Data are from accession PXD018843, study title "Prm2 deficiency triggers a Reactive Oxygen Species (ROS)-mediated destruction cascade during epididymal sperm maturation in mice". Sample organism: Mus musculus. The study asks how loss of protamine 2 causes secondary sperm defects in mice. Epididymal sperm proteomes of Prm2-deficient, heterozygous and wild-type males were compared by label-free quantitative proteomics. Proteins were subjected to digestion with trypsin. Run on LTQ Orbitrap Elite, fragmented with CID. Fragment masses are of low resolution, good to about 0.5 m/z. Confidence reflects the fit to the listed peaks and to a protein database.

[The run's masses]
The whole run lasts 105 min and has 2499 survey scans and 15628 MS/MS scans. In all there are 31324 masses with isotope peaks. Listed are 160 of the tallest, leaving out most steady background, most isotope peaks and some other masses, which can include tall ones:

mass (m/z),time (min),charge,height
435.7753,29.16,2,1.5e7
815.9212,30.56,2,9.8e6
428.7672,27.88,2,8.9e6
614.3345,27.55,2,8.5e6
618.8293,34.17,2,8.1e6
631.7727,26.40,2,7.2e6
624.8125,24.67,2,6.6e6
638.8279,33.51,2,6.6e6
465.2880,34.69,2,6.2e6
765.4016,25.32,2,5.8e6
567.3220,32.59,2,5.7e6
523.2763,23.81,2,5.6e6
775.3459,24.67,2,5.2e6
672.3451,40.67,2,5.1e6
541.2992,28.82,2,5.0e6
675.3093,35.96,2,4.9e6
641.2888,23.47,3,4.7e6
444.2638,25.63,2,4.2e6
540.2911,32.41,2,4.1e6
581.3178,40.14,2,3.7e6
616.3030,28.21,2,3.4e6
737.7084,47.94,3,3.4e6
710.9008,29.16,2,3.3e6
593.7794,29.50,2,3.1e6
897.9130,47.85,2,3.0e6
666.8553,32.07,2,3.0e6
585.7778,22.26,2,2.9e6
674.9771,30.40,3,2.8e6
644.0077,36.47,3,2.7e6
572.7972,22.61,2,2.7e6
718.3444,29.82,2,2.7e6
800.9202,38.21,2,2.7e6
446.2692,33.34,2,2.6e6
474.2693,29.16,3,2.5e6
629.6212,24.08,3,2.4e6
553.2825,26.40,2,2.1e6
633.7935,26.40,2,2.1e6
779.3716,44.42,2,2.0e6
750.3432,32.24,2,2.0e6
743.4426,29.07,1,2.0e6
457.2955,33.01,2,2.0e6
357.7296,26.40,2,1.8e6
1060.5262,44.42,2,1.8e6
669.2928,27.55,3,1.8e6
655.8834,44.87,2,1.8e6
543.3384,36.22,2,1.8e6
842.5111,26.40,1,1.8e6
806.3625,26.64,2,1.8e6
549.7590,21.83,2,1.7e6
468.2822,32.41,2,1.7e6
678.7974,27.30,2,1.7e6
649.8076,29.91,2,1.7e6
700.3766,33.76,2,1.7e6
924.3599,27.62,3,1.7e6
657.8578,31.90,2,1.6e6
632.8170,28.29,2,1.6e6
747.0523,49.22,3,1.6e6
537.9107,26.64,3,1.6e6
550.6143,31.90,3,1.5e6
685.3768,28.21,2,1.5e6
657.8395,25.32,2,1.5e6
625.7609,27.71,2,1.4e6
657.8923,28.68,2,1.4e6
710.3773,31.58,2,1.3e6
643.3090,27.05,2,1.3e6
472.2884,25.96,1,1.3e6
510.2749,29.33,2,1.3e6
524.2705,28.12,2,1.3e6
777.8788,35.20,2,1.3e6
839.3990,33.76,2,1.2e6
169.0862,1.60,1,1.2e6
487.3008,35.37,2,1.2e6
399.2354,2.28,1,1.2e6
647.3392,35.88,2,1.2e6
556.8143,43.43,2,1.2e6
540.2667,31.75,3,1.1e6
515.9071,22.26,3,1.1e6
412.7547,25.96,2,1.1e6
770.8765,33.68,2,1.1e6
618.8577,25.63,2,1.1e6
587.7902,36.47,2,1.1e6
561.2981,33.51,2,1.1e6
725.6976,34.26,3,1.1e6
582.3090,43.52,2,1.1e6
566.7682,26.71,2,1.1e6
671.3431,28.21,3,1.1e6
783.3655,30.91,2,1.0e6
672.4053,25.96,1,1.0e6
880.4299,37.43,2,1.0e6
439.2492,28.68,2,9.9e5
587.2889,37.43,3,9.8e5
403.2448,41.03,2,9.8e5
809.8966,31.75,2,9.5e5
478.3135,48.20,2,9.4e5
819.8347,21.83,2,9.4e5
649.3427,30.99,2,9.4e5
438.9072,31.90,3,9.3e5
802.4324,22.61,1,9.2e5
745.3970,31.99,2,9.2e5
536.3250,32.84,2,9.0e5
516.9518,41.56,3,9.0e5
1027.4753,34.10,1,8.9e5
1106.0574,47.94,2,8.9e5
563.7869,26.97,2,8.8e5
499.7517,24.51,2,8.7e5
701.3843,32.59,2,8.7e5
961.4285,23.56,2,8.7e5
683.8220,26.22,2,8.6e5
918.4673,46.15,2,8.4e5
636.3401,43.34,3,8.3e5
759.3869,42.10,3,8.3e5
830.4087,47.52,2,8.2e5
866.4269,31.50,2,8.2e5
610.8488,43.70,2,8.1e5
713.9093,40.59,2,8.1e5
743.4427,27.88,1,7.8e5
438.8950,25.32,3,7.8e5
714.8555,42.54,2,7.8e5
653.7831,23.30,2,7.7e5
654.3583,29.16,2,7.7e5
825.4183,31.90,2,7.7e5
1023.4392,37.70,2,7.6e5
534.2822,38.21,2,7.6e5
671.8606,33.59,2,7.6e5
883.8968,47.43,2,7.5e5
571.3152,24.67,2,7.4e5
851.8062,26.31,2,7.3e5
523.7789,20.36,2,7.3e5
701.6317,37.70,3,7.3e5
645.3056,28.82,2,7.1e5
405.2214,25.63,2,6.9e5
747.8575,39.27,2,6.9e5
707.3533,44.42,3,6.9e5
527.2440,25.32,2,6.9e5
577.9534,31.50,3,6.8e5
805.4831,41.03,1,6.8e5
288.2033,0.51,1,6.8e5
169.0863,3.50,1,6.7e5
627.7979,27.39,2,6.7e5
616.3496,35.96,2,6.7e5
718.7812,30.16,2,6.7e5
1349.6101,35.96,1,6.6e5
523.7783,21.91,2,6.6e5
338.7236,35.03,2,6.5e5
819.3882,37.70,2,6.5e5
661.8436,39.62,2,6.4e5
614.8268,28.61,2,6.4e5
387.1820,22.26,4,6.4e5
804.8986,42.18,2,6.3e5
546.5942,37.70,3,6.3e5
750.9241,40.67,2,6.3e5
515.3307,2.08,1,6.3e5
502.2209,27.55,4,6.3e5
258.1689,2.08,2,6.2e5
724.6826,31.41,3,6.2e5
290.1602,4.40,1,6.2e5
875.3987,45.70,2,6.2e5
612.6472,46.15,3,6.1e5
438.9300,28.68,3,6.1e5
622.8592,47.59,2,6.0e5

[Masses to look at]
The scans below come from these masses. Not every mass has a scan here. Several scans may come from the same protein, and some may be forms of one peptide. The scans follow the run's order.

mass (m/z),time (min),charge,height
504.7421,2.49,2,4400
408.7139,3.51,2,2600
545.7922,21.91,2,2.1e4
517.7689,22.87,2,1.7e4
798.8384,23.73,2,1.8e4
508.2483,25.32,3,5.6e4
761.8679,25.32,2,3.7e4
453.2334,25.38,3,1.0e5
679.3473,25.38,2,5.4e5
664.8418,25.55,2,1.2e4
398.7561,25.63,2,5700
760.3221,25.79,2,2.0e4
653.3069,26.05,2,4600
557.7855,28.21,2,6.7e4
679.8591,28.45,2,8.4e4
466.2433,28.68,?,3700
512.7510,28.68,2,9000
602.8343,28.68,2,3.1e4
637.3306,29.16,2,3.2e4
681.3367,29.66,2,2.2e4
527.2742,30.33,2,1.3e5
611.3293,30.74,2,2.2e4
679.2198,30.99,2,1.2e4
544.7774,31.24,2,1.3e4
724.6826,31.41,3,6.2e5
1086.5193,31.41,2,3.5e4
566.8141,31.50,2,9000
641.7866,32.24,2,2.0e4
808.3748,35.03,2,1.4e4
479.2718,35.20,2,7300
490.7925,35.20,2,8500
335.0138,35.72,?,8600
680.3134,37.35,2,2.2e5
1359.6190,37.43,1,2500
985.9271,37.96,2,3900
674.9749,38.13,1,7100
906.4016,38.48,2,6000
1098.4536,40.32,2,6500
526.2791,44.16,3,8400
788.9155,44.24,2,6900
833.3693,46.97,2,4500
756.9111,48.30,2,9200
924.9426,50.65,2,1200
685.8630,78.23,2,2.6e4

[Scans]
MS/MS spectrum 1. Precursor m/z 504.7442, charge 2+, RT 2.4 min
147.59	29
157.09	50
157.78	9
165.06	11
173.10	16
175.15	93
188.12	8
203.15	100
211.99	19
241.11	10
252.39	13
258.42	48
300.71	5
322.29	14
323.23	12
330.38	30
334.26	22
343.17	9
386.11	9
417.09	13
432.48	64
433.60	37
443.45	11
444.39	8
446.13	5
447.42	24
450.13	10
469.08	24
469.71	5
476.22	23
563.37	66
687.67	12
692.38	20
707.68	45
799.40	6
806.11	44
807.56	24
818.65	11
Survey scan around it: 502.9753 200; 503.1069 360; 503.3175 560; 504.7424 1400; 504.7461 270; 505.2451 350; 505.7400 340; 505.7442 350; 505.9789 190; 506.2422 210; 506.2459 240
Ions assigned:
b2	203.15
y1 or a2	175.15
y4	563.37
y1-H2O	157.09
y5	692.38
y2	322.29
y3	450.13
b4	446.13
Top hit: TTNELQM[Oxidation]R
Confidence in the match: high

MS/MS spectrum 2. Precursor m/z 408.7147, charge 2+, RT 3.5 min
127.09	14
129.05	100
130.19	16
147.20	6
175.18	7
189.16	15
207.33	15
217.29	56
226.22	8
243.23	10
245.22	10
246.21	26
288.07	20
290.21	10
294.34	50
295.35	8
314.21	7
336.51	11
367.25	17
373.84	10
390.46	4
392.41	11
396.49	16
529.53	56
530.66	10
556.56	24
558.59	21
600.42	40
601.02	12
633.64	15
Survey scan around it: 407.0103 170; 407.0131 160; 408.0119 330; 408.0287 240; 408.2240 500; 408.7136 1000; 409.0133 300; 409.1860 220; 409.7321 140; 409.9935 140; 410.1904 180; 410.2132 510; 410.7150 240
Ions assigned:
b2	217.29
y5	529.53
y6	600.42
b3 or y2	288.07
b4-H2O	367.25
a2	189.16
y5 M+1	530.66
y1	175.18
Top hit: TDAPGSIR
Confidence in the match: fairly high

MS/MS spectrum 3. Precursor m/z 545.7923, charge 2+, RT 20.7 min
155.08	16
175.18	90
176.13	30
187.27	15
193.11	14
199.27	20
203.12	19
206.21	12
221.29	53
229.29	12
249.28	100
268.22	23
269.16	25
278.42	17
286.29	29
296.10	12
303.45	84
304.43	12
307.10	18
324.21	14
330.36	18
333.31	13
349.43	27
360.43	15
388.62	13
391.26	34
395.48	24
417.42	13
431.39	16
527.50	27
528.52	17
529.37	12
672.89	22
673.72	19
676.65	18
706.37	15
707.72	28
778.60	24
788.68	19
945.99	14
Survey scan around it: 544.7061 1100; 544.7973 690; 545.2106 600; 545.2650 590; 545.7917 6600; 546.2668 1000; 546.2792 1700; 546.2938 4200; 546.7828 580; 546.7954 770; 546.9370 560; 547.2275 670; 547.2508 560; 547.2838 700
Ions assigned:
b2	249.28
y1	175.18
y2	303.45
a2	221.29
y2-NH3	286.29
y4-NH3	527.50
b7	788.68
a3	278.42
Top hit: [Gln->pyro-Glu]-QHGLQQLQR
Confidence in the match: medium

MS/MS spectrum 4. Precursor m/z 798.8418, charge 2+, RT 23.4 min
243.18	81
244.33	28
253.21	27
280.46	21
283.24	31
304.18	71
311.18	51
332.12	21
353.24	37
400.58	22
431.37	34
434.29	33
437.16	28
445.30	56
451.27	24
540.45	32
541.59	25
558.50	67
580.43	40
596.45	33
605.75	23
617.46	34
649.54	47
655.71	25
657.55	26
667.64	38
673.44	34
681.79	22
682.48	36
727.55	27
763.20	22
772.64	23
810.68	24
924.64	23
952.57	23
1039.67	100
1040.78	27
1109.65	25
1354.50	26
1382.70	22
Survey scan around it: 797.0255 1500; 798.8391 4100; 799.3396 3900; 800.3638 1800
Ions assigned:
y8	1039.67
b2	243.18
y2	304.18
b5	558.50
b4	445.30
y4	580.43
b6	673.44
b5-H2O	540.45
y8 M+1	1040.78
y11	1354.50
y6	810.68
y7	924.64
Top hit: LESDIDNETM[Oxidation]EER
Confidence in the match: high

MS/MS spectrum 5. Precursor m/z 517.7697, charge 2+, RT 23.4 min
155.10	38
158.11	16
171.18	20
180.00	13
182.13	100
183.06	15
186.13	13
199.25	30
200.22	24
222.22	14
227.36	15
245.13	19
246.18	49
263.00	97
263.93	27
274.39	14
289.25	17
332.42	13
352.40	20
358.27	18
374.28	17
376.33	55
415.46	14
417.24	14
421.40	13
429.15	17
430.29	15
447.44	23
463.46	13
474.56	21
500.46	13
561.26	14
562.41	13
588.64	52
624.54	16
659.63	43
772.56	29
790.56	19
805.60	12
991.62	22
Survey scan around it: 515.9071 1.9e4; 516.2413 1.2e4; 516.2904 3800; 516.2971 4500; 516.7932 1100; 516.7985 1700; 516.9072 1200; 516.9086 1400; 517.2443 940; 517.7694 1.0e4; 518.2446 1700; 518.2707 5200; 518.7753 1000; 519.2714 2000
Ions assigned:
b2	263.00
b3	376.33
y5	588.64
y2	246.18
y6	659.63
y7	772.56
b4	447.44
b2-H2O	245.13
b3-H2O	358.27
y3	374.28
Top hit: DM[Oxidation]LATIQAR
Confidence in the match: high

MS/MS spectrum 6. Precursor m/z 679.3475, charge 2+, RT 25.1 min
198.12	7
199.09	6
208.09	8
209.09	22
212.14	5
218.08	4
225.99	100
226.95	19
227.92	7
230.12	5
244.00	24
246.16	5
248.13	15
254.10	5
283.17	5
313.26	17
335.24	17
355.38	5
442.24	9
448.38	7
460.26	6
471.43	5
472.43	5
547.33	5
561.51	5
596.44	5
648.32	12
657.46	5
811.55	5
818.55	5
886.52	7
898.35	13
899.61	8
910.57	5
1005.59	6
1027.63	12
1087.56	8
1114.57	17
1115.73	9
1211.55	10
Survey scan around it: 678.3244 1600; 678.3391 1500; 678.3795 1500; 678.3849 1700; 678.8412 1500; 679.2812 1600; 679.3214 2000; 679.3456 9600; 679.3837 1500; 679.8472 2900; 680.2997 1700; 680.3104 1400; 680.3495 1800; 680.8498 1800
Ions assigned:
b2-H2O	225.99
b2	244.00
y3	335.24
y10	1114.57
b3-H2O	313.26
y2	248.13
y8	898.35
y6	648.32
y9	1027.63
b11	1211.55
y10 M+1	1115.73
b4-H2O	442.24
y4	448.38
b9-H2O	1005.59
b4	460.26
y7	811.55
b8	910.57
b5	547.33
y2-H2O	230.12
y5	561.51
Top hit: DKSESYSLISTK
Confidence in the match: high

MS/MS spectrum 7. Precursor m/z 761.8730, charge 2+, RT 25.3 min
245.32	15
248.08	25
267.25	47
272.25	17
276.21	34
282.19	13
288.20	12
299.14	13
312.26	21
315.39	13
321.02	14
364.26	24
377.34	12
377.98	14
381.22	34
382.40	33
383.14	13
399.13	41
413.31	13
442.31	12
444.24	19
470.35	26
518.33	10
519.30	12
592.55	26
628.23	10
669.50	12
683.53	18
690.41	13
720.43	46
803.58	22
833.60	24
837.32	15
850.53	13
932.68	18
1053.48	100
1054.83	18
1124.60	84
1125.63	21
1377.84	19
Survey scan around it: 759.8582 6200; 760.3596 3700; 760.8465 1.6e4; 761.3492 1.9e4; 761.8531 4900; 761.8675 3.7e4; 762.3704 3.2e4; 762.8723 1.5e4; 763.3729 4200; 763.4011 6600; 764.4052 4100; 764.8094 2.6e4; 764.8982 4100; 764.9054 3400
Ions assigned:
y9	1053.48
y10	1124.60
y6	720.43
b3	399.13
y2	276.21
b3-H2O	381.22
b4	470.35
y5	592.55
y7	833.60
b7	803.58
y10 M+1	1125.63
b2-NH3	245.32
b6	690.41
y3	377.34
a4	442.31
Top hit: NFHAGYLQSQTEK
Confidence in the match: high

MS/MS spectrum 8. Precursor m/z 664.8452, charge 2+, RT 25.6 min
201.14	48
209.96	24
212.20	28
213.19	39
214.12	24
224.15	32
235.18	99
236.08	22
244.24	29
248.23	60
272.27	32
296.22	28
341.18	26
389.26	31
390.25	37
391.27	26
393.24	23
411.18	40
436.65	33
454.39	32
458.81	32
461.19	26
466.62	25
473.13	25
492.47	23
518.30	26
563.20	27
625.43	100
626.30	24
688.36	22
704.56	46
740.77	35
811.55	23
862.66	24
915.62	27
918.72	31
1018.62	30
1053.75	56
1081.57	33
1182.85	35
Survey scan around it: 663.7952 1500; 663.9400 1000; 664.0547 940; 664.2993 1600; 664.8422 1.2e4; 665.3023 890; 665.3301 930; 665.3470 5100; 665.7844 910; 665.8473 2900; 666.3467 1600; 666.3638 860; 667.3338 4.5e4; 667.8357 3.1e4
Ions assigned:
y5	625.43
y2 or a2	248.23
y9	1053.75
b6	704.56
y3	411.18
b10	1182.85
y6	740.77
b9	1081.57
b8	918.72
b4	518.30
y5 M+1	626.30
y7	811.55
Top hit: KM[Oxidation]ELADTLYTK
Confidence in the match: high

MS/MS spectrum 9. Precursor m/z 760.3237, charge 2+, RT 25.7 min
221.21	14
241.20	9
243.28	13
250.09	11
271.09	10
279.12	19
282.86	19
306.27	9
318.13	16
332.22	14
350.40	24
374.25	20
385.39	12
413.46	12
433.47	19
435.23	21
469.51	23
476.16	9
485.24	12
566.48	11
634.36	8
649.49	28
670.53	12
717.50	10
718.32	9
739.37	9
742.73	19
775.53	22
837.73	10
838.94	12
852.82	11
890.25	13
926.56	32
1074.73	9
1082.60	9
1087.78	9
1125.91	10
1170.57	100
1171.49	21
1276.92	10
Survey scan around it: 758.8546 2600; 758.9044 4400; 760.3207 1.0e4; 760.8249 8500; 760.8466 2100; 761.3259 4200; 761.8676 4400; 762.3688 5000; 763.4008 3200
Ions assigned:
y9	1170.57
y7	926.56
y5	649.49
b3	350.40
y9 M+1	1171.49
y3	433.47
b3-H2O	332.22
a5	566.48
b9	1087.78
b6-H2O	739.37
Top hit: TTM[Oxidation]PFYNSEEER
Confidence in the match: fairly high

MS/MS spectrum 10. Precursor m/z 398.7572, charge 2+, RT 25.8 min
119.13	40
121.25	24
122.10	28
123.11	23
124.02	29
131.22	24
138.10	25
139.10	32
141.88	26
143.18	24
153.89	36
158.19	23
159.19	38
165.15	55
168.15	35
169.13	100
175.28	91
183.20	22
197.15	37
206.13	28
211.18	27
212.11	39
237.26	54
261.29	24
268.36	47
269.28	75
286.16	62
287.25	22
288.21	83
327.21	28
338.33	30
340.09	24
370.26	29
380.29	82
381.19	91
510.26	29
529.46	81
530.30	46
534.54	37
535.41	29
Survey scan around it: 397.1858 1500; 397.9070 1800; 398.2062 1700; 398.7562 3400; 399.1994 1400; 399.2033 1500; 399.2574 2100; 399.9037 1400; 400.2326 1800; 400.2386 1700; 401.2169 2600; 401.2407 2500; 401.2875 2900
Ions assigned:
y1	175.28
b4	381.19
y2	288.21
y4	529.46
b3	268.36
a2	143.18
y1-NH3	158.19
Top hit: GIPLQLR
Confidence in the match: low
Runners-up: LPGLQLR [very low]

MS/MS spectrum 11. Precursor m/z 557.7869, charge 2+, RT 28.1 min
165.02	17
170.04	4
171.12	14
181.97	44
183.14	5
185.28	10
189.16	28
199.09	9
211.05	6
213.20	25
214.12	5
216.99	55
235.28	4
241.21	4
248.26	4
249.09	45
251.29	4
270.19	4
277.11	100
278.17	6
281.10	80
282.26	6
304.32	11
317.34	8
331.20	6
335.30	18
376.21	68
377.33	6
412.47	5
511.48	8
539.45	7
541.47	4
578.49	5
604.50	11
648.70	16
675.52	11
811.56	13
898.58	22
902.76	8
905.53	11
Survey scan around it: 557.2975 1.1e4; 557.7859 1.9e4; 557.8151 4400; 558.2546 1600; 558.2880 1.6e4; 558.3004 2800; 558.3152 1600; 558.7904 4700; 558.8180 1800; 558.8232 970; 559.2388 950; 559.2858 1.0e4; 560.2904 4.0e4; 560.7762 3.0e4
Compared with scan 6, the neutral mass is about 243.12 Da lighter. Recurring here: that scan's y2, y3, y6, y7 and y8. Shifted by that mass: scan 6's b4 to 216.99 (b2 here), b5 to 304.32 (b3 here).
Ions assigned:
y5++	281.10
b2	216.99
a2	189.16
y8	898.58
y3	335.30
y6	648.70
y7	811.56
b3	304.32
b2-H2O	199.09
y3-H2O	317.34
y2	248.26
Top hit: SESYSLISTK
Confidence in the match: high

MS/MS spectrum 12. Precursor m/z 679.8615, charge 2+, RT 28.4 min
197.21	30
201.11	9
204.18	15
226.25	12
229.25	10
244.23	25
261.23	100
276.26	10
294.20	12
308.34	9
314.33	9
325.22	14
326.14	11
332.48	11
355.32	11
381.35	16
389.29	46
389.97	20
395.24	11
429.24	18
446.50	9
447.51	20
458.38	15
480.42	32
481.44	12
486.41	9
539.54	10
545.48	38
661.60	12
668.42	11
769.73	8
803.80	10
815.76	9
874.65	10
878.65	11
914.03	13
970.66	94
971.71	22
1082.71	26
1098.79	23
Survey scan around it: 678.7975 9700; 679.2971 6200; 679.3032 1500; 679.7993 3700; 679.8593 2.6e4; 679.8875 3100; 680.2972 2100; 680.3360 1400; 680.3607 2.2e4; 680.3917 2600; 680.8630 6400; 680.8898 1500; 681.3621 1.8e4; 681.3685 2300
Ions assigned:
b2	261.23
y9	970.66
b3	389.29
y5	545.48
y10	1098.79
y9 M+1	971.71
a4	458.38
y2	204.18
b6-H2O	668.42
y3-H2O	314.33
b4	486.41
Top hit: LM[Oxidation]QPSLQVNQGK
Confidence in the match: high

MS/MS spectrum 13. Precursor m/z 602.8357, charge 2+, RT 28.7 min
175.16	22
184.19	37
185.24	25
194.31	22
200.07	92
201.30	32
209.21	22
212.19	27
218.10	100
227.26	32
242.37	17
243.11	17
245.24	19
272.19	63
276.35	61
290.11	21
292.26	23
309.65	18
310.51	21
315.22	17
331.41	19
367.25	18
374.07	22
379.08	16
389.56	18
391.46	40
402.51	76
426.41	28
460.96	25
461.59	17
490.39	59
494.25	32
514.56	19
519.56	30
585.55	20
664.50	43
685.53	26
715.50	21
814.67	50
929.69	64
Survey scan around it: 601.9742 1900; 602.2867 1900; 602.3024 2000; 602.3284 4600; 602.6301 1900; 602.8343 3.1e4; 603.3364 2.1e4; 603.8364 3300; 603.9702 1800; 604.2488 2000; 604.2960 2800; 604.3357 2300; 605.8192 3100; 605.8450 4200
Ions assigned:
y2	218.10
y4	402.51
y9	929.69
b2	276.35
b4	490.39
y8	814.67
b3	391.46
y7	715.50
b5-H2O or y6-NH3	585.55
y3	331.41
Top hit: M[Oxidation]KDVIAEAIAK
Confidence in the match: high

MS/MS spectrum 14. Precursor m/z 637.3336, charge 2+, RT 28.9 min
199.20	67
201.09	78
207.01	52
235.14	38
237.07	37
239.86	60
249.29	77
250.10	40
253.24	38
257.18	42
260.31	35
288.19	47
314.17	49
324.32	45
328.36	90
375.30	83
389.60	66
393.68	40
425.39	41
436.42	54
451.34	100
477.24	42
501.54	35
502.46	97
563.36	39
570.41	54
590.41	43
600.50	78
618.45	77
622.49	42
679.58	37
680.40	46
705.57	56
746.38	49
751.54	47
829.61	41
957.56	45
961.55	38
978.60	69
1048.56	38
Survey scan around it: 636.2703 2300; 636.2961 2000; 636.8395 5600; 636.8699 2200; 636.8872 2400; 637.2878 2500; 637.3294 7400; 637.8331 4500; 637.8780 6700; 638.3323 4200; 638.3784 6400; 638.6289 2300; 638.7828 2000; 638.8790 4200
Ions assigned: none
Top hit: not identified

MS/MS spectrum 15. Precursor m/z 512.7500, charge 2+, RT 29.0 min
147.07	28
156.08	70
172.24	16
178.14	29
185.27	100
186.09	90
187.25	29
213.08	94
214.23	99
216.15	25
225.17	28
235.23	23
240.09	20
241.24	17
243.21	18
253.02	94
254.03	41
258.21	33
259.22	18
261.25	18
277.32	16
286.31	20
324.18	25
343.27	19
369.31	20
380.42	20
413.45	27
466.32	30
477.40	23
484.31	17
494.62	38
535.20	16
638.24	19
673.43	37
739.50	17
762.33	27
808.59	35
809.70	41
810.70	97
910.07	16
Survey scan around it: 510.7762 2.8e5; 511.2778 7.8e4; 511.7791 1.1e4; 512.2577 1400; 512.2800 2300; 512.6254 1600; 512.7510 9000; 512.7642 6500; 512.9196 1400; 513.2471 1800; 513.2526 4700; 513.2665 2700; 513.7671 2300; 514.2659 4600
Ions assigned: none
Top hit: unassigned

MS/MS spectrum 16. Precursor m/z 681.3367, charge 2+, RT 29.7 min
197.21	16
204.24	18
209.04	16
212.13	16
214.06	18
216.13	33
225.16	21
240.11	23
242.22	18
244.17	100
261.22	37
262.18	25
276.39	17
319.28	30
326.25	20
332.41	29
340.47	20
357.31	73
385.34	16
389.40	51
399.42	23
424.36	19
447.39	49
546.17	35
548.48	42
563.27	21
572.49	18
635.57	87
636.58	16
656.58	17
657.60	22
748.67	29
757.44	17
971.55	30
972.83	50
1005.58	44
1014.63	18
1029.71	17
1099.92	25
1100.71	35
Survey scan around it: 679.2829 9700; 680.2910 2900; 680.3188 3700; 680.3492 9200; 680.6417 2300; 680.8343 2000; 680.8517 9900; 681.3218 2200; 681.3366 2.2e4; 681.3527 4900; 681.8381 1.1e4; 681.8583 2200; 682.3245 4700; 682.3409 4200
Ions assigned:
b2	244.17
y6	635.57
b3	357.31
y4	447.39
y9	1005.58
y5	548.48
b10	1100.71
a2	216.13
y3	319.28
y7	748.67
b3-NH3	340.47
y6 M+1	636.58
Top hit: NELQELSTQGSR
Confidence in the match: high

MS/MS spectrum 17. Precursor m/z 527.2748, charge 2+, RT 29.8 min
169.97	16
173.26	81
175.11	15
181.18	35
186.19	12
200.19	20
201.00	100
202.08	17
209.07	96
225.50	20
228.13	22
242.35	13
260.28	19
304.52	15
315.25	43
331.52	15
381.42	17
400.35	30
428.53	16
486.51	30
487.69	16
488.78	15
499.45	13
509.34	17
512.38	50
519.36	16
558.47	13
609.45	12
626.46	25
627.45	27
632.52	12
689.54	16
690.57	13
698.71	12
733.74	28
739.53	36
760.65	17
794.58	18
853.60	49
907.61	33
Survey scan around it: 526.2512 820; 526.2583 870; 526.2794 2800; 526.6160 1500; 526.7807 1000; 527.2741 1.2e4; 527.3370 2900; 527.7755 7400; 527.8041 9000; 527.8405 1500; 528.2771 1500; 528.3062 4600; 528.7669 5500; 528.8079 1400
Ions assigned:
a2	173.26
y4	512.38
y7	853.60
b3	315.25
y6	739.53
b8	907.61
y5	626.46
b7	760.65
b4	428.53
b6	689.54
y5-NH3	609.45
Top hit: LSNLNFAM[Oxidation]K
Confidence in the match: high

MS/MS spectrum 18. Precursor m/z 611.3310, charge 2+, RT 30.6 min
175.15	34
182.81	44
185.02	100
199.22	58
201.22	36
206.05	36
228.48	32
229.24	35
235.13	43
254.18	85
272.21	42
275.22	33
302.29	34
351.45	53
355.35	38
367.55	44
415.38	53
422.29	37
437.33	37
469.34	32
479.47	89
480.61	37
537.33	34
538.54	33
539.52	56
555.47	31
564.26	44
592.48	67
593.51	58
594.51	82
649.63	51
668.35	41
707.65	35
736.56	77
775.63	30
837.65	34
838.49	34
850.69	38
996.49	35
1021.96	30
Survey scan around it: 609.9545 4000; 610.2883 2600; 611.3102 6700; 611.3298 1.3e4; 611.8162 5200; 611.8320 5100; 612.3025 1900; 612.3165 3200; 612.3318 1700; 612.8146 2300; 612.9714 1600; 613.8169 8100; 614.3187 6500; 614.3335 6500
Ions assigned:
y4	479.47
y7	736.56
y5	592.48
y3	351.45
y6	649.63
b3	272.21
y4 M+1	480.61
y8	837.65
Top hit: IASLTSGLQM[Oxidation]GK
Confidence in the match: high

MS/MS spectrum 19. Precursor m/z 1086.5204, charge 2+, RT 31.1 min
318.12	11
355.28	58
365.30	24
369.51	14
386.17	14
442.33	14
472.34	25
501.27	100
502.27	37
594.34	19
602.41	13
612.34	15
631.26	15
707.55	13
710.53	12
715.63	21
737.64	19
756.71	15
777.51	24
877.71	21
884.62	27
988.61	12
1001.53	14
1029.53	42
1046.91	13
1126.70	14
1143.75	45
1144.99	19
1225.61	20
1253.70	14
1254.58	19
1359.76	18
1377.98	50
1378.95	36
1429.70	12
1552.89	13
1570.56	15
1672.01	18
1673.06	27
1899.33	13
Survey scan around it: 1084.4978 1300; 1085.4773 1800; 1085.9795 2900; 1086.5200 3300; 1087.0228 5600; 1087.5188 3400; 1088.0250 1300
Ions assigned:
y4	501.27
y12	1377.98
y10	1143.75
b10	1029.53
y4 M+1	502.27
y12 M+1	1378.95
b5-H2O	472.34
b8-H2O	777.51
y6	715.63
y12-H2O	1359.76
b16	1672.01
a10	1001.53
b11	1126.70
y9	1046.91
b15-H2O	1552.89
y5	602.41
a14	1429.70
b3	318.12
Top hit: ESTATGTM[Oxidation]PHPYPALTPEQK
Confidence in the match: fairly high

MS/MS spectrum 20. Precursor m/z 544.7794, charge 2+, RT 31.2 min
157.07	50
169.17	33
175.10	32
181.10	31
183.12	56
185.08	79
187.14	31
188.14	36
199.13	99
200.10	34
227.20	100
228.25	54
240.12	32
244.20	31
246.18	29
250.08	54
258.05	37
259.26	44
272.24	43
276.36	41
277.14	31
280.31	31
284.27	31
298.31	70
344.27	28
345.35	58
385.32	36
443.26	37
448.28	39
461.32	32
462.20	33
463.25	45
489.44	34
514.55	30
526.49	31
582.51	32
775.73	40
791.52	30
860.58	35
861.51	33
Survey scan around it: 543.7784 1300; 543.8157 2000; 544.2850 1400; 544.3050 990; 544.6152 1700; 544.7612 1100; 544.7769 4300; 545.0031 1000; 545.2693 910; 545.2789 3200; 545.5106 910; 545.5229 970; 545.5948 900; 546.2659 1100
Ions assigned:
b2	185.08
b3	298.31
a2	157.07
y2	276.36
b4	385.32
y4	462.20
b3-H2O	280.31
y7	791.52
Top hit: SPLSELGEEK
Confidence in the match: fairly high

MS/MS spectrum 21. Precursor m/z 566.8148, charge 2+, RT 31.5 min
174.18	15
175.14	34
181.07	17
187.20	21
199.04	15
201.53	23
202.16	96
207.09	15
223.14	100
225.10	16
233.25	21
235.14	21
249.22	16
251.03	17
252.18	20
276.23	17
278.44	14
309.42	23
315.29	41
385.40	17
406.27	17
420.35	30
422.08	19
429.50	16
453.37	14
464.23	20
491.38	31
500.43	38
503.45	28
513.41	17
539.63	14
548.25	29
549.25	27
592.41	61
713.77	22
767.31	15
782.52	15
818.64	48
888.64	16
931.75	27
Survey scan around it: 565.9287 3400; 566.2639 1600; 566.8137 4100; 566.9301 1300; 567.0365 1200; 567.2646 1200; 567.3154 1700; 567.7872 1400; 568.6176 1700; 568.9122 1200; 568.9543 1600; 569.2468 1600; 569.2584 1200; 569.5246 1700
Ions assigned:
b2	202.16
y6	592.41
y8	818.64
b3	315.29
y5	491.38
y4	420.35
y9	931.75
b8-H2O	782.52
a2	174.18
Top hit: SNILLTASADK
Confidence in the match: high

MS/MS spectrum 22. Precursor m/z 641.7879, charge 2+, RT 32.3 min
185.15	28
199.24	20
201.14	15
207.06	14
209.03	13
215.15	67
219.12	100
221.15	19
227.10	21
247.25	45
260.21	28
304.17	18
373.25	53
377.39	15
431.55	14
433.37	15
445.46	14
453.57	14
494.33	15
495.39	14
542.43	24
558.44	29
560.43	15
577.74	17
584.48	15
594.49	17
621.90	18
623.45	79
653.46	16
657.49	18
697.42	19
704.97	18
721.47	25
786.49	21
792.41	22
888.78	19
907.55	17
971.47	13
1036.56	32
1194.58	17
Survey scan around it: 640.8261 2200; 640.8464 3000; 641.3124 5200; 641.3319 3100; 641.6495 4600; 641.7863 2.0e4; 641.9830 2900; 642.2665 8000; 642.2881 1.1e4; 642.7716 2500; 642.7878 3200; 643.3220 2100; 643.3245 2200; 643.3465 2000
Ions assigned:
a2	219.12
b2	247.25
y8	1036.56
y4	558.44
y5	721.47
y6	792.41
a6	697.42
y7	907.55
y7-H2O++	445.46
b8-H2O	971.47
Top hit: VFEDAYTYM[Oxidation]K
Confidence in the match: high

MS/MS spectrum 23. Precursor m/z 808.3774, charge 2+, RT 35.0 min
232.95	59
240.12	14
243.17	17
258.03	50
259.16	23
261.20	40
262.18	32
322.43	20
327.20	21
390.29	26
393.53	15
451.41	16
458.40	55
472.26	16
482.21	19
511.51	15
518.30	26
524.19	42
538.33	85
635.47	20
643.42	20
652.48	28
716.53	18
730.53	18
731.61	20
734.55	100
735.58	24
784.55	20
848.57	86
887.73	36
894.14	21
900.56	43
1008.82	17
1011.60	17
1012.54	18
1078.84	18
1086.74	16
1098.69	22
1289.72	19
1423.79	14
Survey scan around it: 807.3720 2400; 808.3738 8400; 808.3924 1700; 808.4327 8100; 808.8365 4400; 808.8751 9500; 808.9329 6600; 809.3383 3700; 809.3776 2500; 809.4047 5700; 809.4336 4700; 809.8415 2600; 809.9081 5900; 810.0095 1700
Ions assigned:
y6	734.55
y7	848.57
y4	538.33
b2	261.20
b4	518.30
b3	390.29
y6 M+1	735.58
y9	1098.69
y2	322.43
b9	1078.84
y6-H2O	716.53
b2-H2O	243.17
y8	1011.60
y3	451.41
b12-H2O	1423.79
Top hit: FIEQSYNPVSEM[Oxidation]R
Confidence in the match: high

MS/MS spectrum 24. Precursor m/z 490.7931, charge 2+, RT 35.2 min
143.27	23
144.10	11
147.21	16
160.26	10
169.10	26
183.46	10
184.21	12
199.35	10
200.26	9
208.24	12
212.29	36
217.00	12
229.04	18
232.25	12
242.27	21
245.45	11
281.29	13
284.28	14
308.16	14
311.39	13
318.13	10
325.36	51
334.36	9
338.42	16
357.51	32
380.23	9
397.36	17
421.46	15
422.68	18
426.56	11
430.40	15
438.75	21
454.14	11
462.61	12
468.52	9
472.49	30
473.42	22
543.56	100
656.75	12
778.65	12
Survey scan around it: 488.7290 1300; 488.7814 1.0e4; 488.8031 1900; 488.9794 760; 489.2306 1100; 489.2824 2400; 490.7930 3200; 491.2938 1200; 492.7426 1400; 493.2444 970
Ions assigned:
y5	543.56
b3	325.36
b2	212.29
y3	357.51
y2-H2O	242.27
y1	147.21
b4-NH3	421.46
a2	184.21
y6	656.75
Top hit: NPLLGEPLK
Confidence in the match: fairly high

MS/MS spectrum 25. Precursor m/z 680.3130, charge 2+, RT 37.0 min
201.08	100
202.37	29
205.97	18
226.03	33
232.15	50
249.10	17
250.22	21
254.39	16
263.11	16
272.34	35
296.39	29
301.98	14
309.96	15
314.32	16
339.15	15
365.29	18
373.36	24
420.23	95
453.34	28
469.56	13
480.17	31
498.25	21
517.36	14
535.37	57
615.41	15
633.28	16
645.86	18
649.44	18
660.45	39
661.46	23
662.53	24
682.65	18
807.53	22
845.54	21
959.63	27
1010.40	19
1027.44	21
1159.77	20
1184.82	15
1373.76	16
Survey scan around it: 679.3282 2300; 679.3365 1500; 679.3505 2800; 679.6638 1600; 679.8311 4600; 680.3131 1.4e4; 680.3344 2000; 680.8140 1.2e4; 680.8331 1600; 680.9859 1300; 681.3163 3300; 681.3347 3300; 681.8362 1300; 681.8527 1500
Ions assigned:
b2	201.08
y4	420.23
y5	535.37
y2	232.15
b6-H2O	660.45
b3	272.34
y8++	480.17
y8	959.63
a4	373.36
b7-H2O	807.53
b9	1027.44
y7	845.54
b5-NH3	498.25
y10	1159.77
b9-NH3	1010.40
y6	682.65
b3-H2O	254.39
y5-H2O	517.36
Top hit: SLAENYFDSTGR
Confidence in the match: high

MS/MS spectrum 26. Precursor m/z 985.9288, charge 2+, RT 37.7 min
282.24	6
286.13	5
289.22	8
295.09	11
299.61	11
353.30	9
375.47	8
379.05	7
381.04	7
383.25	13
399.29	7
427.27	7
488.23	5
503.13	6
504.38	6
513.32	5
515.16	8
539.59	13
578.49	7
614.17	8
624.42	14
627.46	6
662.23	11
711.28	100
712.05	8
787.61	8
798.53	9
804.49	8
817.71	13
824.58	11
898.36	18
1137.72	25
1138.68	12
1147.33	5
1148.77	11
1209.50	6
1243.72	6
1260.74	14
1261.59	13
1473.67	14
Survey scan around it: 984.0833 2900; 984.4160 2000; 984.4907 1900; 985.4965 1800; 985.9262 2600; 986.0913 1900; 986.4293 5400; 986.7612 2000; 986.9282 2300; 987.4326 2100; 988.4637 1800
Ions assigned:
y6	711.28
y10	1137.72
b12	1260.74
b12 M+1	1261.59
y10 M+1	1138.68
y7	824.58
y5	614.17
y4	515.16
b5	504.38
b12-NH3	1243.72
b11	1147.33
b3-H2O	286.13
Top hit: DSTSLDQSPTDIPVHEDD
Confidence in the match: fairly high

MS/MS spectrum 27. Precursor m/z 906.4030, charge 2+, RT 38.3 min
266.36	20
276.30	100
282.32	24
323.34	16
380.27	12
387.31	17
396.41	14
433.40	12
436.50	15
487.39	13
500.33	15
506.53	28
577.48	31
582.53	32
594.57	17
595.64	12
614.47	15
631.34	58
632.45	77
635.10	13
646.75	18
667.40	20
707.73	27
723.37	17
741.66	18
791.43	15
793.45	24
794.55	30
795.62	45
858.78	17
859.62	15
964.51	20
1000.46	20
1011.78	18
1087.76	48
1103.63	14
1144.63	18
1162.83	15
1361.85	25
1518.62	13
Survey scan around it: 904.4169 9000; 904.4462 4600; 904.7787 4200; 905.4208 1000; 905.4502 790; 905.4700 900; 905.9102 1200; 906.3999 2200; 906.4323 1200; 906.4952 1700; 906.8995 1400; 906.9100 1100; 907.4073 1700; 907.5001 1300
Ions assigned: none
Top hit: unknown

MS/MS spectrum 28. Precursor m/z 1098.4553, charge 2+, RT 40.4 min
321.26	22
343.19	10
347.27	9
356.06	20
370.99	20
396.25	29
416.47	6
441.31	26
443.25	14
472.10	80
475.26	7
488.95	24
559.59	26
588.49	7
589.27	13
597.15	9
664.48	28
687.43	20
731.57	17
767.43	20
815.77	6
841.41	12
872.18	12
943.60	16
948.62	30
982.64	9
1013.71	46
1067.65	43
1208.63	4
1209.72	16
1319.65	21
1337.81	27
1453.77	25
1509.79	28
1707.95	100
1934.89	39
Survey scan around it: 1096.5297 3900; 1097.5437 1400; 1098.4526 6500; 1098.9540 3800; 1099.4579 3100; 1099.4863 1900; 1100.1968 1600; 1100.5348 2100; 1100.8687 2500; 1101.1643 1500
Ions assigned:
y15	1707.95
y4	472.10
b10-H2O	1067.65
b17-H2O	1934.89
y13	1509.79
y11	1337.81
y11-H2O	1319.65
b6	687.43
b8-H2O	841.41
y3	343.19
y8	982.64
y10	1208.63
Top hit: DM[Oxidation]PEPTGDEPEDTM[Oxidation]FEVPK
Confidence in the match: fairly high

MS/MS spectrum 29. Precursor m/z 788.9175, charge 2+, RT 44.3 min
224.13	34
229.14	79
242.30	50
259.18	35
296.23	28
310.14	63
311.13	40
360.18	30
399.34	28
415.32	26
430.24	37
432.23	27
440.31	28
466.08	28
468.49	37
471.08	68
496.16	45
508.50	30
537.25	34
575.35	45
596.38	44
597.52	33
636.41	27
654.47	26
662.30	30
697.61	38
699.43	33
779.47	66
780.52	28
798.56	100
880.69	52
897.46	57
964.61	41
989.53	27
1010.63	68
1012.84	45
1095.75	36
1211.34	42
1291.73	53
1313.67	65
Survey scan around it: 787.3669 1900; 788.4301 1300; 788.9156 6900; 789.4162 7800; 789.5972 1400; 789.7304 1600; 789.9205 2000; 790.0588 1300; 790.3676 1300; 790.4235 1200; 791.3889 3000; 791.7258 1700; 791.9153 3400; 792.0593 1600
Ions assigned:
y7	798.56
y9	1010.63
b7	779.47
y8	897.46
b8	880.69
y5	596.38
y6	697.61
b10	1095.75
b7 M+1	780.52
y8-H2O++	440.31
b12-H2O++	636.41
Top hit: APPDWLVTTNHGLR
Confidence in the match: fairly high

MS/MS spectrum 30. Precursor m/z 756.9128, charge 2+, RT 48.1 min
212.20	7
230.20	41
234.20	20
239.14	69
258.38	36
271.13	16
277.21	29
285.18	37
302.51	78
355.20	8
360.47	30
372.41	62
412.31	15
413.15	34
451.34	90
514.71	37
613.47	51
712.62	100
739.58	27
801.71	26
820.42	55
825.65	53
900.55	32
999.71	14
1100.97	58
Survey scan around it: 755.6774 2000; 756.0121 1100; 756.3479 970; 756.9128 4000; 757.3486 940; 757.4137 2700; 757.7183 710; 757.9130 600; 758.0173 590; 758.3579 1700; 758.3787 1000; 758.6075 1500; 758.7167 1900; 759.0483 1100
Ions assigned:
b7	712.62
y10	1100.97
b8	825.65
b6	613.47
b4	413.15
y8	900.55
y7	801.71
y2	234.20
y9	999.71
Top hit: SDPITVVLPEEVSK
Confidence in the match: fairly high

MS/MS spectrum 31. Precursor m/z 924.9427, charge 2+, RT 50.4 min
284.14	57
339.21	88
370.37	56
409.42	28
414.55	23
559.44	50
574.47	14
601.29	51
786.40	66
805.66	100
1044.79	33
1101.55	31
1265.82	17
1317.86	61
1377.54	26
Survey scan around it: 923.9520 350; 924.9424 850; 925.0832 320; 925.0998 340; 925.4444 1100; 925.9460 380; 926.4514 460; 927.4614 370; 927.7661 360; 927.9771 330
Ions assigned:
y7	805.66
a5	370.37
y5	601.29
b10	1044.79
b11	1101.55
b13	1377.54
y11	1265.82
Top hit: GVAVAWETDDGFEPVTR
Confidence in the match: fairly high

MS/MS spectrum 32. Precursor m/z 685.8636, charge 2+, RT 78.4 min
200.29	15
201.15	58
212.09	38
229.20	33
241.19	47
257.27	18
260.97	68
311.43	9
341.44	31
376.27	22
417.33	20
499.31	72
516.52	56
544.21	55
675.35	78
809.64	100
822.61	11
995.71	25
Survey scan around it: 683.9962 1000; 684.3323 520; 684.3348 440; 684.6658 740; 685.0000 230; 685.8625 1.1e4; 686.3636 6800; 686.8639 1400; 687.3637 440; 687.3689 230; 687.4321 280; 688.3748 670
Ions assigned:
y6	809.64
b6	675.35
a2	201.15
b2	229.20
y8	995.71
b3	376.27
y3-H2O	417.33
b7	822.61
Top hit: DLM[Oxidation]SVIFNFIR
Confidence in the match: high

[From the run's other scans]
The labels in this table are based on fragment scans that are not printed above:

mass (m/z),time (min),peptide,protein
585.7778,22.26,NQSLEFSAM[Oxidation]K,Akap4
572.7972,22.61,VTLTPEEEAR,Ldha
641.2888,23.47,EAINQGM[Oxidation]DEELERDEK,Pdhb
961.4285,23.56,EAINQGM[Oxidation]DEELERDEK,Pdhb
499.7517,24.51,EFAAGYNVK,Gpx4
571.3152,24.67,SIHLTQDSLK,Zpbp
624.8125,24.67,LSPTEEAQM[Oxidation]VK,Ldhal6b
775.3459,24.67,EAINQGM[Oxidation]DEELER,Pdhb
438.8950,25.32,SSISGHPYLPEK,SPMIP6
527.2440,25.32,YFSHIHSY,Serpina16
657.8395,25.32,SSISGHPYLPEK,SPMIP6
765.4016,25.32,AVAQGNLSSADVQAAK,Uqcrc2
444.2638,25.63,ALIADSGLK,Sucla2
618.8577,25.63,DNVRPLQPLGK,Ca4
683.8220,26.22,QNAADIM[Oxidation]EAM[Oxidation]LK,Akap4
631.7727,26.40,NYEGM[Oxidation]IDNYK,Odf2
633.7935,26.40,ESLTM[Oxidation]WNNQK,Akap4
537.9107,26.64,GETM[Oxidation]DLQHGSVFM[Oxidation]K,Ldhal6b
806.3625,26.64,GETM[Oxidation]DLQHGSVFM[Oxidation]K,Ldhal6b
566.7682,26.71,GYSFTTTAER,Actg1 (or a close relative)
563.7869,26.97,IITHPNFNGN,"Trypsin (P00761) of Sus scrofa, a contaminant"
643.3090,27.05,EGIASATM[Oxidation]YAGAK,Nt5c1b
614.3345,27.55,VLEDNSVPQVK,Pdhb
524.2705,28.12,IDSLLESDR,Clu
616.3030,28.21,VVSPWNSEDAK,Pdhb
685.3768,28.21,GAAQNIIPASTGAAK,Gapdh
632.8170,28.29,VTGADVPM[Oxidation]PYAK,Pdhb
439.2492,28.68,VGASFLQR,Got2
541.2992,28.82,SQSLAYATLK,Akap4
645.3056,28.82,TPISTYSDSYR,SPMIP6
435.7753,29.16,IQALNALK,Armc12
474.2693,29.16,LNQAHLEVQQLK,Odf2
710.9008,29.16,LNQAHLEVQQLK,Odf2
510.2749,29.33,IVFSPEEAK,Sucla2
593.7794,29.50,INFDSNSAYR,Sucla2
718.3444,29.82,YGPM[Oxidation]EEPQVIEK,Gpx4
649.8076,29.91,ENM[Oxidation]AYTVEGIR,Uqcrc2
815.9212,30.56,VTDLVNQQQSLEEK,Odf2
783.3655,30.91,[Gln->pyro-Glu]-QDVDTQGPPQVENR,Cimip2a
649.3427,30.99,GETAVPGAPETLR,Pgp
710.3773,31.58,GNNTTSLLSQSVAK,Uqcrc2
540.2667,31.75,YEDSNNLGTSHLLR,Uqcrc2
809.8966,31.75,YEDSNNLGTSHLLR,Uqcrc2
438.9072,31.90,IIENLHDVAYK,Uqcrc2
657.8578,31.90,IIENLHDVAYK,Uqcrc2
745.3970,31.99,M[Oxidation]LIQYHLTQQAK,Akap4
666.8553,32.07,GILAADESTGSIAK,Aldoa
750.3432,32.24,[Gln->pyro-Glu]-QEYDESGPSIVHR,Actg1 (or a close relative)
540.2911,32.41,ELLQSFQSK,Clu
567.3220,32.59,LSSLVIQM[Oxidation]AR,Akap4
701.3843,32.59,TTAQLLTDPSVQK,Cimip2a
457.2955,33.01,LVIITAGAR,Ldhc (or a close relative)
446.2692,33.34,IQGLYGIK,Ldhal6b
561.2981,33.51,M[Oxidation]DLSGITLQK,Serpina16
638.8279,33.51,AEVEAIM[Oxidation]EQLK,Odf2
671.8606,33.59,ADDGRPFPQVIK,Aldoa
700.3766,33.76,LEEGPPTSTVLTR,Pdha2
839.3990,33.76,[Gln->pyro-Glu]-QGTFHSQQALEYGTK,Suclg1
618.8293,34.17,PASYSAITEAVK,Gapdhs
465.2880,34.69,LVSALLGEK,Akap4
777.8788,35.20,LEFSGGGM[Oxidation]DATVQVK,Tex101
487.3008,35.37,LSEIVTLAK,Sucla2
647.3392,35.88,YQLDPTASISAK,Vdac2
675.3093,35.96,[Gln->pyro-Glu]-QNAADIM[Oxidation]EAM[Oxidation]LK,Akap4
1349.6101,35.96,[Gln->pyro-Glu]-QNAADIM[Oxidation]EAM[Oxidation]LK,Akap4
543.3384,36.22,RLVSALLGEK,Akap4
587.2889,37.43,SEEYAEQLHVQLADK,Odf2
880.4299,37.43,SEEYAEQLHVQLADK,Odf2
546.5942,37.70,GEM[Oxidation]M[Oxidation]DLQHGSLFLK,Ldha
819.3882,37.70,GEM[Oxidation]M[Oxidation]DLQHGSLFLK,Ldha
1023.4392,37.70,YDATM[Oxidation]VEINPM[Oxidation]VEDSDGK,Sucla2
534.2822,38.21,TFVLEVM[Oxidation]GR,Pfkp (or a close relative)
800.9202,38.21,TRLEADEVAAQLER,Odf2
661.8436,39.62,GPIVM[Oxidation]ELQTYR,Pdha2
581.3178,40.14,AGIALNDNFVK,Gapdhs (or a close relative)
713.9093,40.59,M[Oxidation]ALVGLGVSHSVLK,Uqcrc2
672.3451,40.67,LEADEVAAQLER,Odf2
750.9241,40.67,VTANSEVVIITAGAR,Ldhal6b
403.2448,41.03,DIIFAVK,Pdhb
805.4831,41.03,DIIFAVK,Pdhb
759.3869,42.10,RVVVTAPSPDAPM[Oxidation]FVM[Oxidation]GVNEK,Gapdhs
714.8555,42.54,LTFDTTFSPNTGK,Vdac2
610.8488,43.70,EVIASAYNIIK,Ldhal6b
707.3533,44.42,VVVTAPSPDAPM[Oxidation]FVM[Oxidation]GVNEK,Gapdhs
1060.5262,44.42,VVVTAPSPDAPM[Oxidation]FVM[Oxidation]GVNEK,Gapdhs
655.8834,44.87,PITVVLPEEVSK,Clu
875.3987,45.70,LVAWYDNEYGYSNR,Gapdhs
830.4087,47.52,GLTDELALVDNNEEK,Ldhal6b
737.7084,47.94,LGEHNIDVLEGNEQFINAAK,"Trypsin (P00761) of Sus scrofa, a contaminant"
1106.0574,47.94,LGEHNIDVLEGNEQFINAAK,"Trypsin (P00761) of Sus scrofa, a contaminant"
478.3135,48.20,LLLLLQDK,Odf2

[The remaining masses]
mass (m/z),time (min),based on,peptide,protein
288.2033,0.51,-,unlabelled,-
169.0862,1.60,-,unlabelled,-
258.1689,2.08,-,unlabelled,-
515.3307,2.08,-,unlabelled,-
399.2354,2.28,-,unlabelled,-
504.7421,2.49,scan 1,TTNELQM[Oxidation]R,Spaca1
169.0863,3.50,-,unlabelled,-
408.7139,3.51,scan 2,TDAPGSIR,Nme7
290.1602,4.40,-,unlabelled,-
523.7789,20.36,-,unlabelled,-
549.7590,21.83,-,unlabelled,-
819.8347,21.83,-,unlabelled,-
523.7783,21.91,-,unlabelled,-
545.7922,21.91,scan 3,[Gln->pyro-Glu]-QHGLQQLQR (uncertain),"Zmynd12, if the peptide is right"
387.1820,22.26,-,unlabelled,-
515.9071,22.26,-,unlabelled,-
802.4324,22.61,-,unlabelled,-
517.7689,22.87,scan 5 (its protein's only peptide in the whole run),DM[Oxidation]LATIQAR,Trim69 (rests on one peptide)
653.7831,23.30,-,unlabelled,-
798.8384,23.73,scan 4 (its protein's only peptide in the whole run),LESDIDNETM[Oxidation]EER,Cfap70 (rests on one peptide)
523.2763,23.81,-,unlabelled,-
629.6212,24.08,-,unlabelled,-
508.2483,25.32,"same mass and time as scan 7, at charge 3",NFHAGYLQSQTEK,Uncharacterized protein C1orf185 homolog (Q9CPZ3)
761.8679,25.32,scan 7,NFHAGYLQSQTEK,Uncharacterized protein C1orf185 homolog (Q9CPZ3)
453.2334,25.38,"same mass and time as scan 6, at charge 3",DKSESYSLISTK,Akap3
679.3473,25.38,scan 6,DKSESYSLISTK,Akap3
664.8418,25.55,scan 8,KM[Oxidation]ELADTLYTK,Zmynd12
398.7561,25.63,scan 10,GIPLQLR (only a guess),-
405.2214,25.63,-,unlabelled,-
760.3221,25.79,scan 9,TTM[Oxidation]PFYNSEEER,Zmynd12
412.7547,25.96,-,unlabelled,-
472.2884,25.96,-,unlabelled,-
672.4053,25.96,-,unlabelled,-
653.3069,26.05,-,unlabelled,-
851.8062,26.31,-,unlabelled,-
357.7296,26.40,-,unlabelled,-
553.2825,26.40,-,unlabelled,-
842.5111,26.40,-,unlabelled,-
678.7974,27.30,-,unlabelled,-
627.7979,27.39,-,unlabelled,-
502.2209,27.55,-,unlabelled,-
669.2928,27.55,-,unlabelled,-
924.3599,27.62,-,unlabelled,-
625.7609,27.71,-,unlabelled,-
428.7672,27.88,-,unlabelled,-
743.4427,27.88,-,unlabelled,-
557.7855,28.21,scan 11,SESYSLISTK,Akap3
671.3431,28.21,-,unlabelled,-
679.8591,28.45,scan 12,LM[Oxidation]QPSLQVNQGK,Lancl1
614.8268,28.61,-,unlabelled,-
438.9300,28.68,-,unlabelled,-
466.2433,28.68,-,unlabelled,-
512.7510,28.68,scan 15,unlabelled,-
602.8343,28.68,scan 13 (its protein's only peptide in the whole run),M[Oxidation]KDVIAEAIAK,Ak7 (rests on one peptide)
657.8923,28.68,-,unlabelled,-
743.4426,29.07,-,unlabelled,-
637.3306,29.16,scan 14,unlabelled,-
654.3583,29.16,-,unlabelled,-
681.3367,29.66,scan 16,NELQELSTQGSR,Clu
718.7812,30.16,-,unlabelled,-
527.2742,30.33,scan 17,LSNLNFAM[Oxidation]K,Akap3
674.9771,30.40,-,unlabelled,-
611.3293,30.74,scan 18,IASLTSGLQM[Oxidation]GK,Atp1a4
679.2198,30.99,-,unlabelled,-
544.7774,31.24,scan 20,SPLSELGEEK,Akap3
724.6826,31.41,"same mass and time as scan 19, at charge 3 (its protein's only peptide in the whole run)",ESTATGTM[Oxidation]PHPYPALTPEQK,Aldoa (rests on one peptide)
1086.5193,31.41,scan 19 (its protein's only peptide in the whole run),ESTATGTM[Oxidation]PHPYPALTPEQK,Aldoa (rests on one peptide)
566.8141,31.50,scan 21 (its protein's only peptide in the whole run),SNILLTASADK,Spag16 (rests on one peptide)
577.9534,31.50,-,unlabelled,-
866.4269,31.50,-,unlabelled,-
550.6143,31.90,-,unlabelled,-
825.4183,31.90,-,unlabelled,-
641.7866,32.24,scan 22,VFEDAYTYM[Oxidation]K,Dnah8
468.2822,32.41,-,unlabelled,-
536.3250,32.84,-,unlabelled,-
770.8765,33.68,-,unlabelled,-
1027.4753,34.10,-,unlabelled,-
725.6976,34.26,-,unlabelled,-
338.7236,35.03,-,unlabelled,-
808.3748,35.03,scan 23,FIEQSYNPVSEM[Oxidation]R,Atp1a4
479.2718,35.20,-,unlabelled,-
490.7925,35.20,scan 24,NPLLGEPLK,Uncharacterized protein C1orf185 homolog (Q9CPZ3)
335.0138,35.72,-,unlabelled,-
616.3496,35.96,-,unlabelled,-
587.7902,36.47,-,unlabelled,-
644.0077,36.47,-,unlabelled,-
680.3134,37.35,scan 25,SLAENYFDSTGR,Lancl1
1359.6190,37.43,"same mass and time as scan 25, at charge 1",SLAENYFDSTGR,Lancl1
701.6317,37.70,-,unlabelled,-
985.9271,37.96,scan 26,DSTSLDQSPTDIPVHEDD,Spaca1
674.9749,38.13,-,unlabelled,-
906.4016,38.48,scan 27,unlabelled,-
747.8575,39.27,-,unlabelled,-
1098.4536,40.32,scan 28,DM[Oxidation]PEPTGDEPEDTM[Oxidation]FEVPK,Dnah8
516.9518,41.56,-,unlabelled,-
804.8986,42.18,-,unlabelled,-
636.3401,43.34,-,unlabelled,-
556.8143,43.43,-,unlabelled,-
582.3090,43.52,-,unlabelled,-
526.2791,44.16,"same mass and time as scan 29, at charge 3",APPDWLVTTNHGLR,Fam170b
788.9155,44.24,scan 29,APPDWLVTTNHGLR,Fam170b
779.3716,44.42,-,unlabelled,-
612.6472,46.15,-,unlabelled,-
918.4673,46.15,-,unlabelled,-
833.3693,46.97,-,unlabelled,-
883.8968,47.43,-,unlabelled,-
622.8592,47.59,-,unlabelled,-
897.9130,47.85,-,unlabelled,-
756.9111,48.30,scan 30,SDPITVVLPEEVSK,Clu
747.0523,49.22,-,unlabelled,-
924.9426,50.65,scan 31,GVAVAWETDDGFEPVTR,Fam170b
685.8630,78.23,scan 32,DLM[Oxidation]SVIFNFIR,Akap3

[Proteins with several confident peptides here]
- Scans 1 and 26: 2 peptides of Sperm acrosome membrane-associated protein 1 (Spaca1, Q9DA48). These scans cover residues 211-218 and 281-298 of its 305 residues.
- Scans 6, 11, 17, 20 and 32: 5 peptides of A-kinase anchor protein 3 (Akap3, O88987). These scans cover residues 401-412, 420-428, 591-601 and 701-710 of its 864 residues.
- Scans 7 and 24: 2 peptides of Uncharacterized protein C1orf185 homolog (Q9CPZ3). These scans cover residues 77-89 and 168-176 of its 230 residues.
- Scans 8 and 9: 2 peptides of Zinc finger, MYND domain containing 12 (Zmynd12, A2BGJ5). These scans cover residues 62-73 and 229-239 of its 363 residues. Scan 3 may belong here too.
- Scans 12 and 25: 2 peptides of Glutathione S-transferase LANCL1 (Lancl1, O89112). These scans cover residues 16-27 and 228-239 of its 399 residues.
- Scans 16 and 30: 2 peptides of Clusterin (Clu, Q06890). These scans cover residues 28-39 and 411-424 of its 448 residues.
- Scans 18 and 23: 2 peptides of Sodium/potassium-transporting ATPase subunit alpha-4 (Atp1a4, Q9WV27). These scans cover residues 280-291 and 470-482 of its 1032 residues.
- Scans 22 and 28: 2 peptides of Dynein axonemal heavy chain 8 (Dnah8, Q91XQ0). These scans cover residues 2538-2547 and 2982-3000 of its 4731 residues.
- Scans 29 and 31: 2 peptides of Protein FAM170B (Fam170b, E9PXT9). These scans cover residues 119-135 and 190-203 of its 378 residues.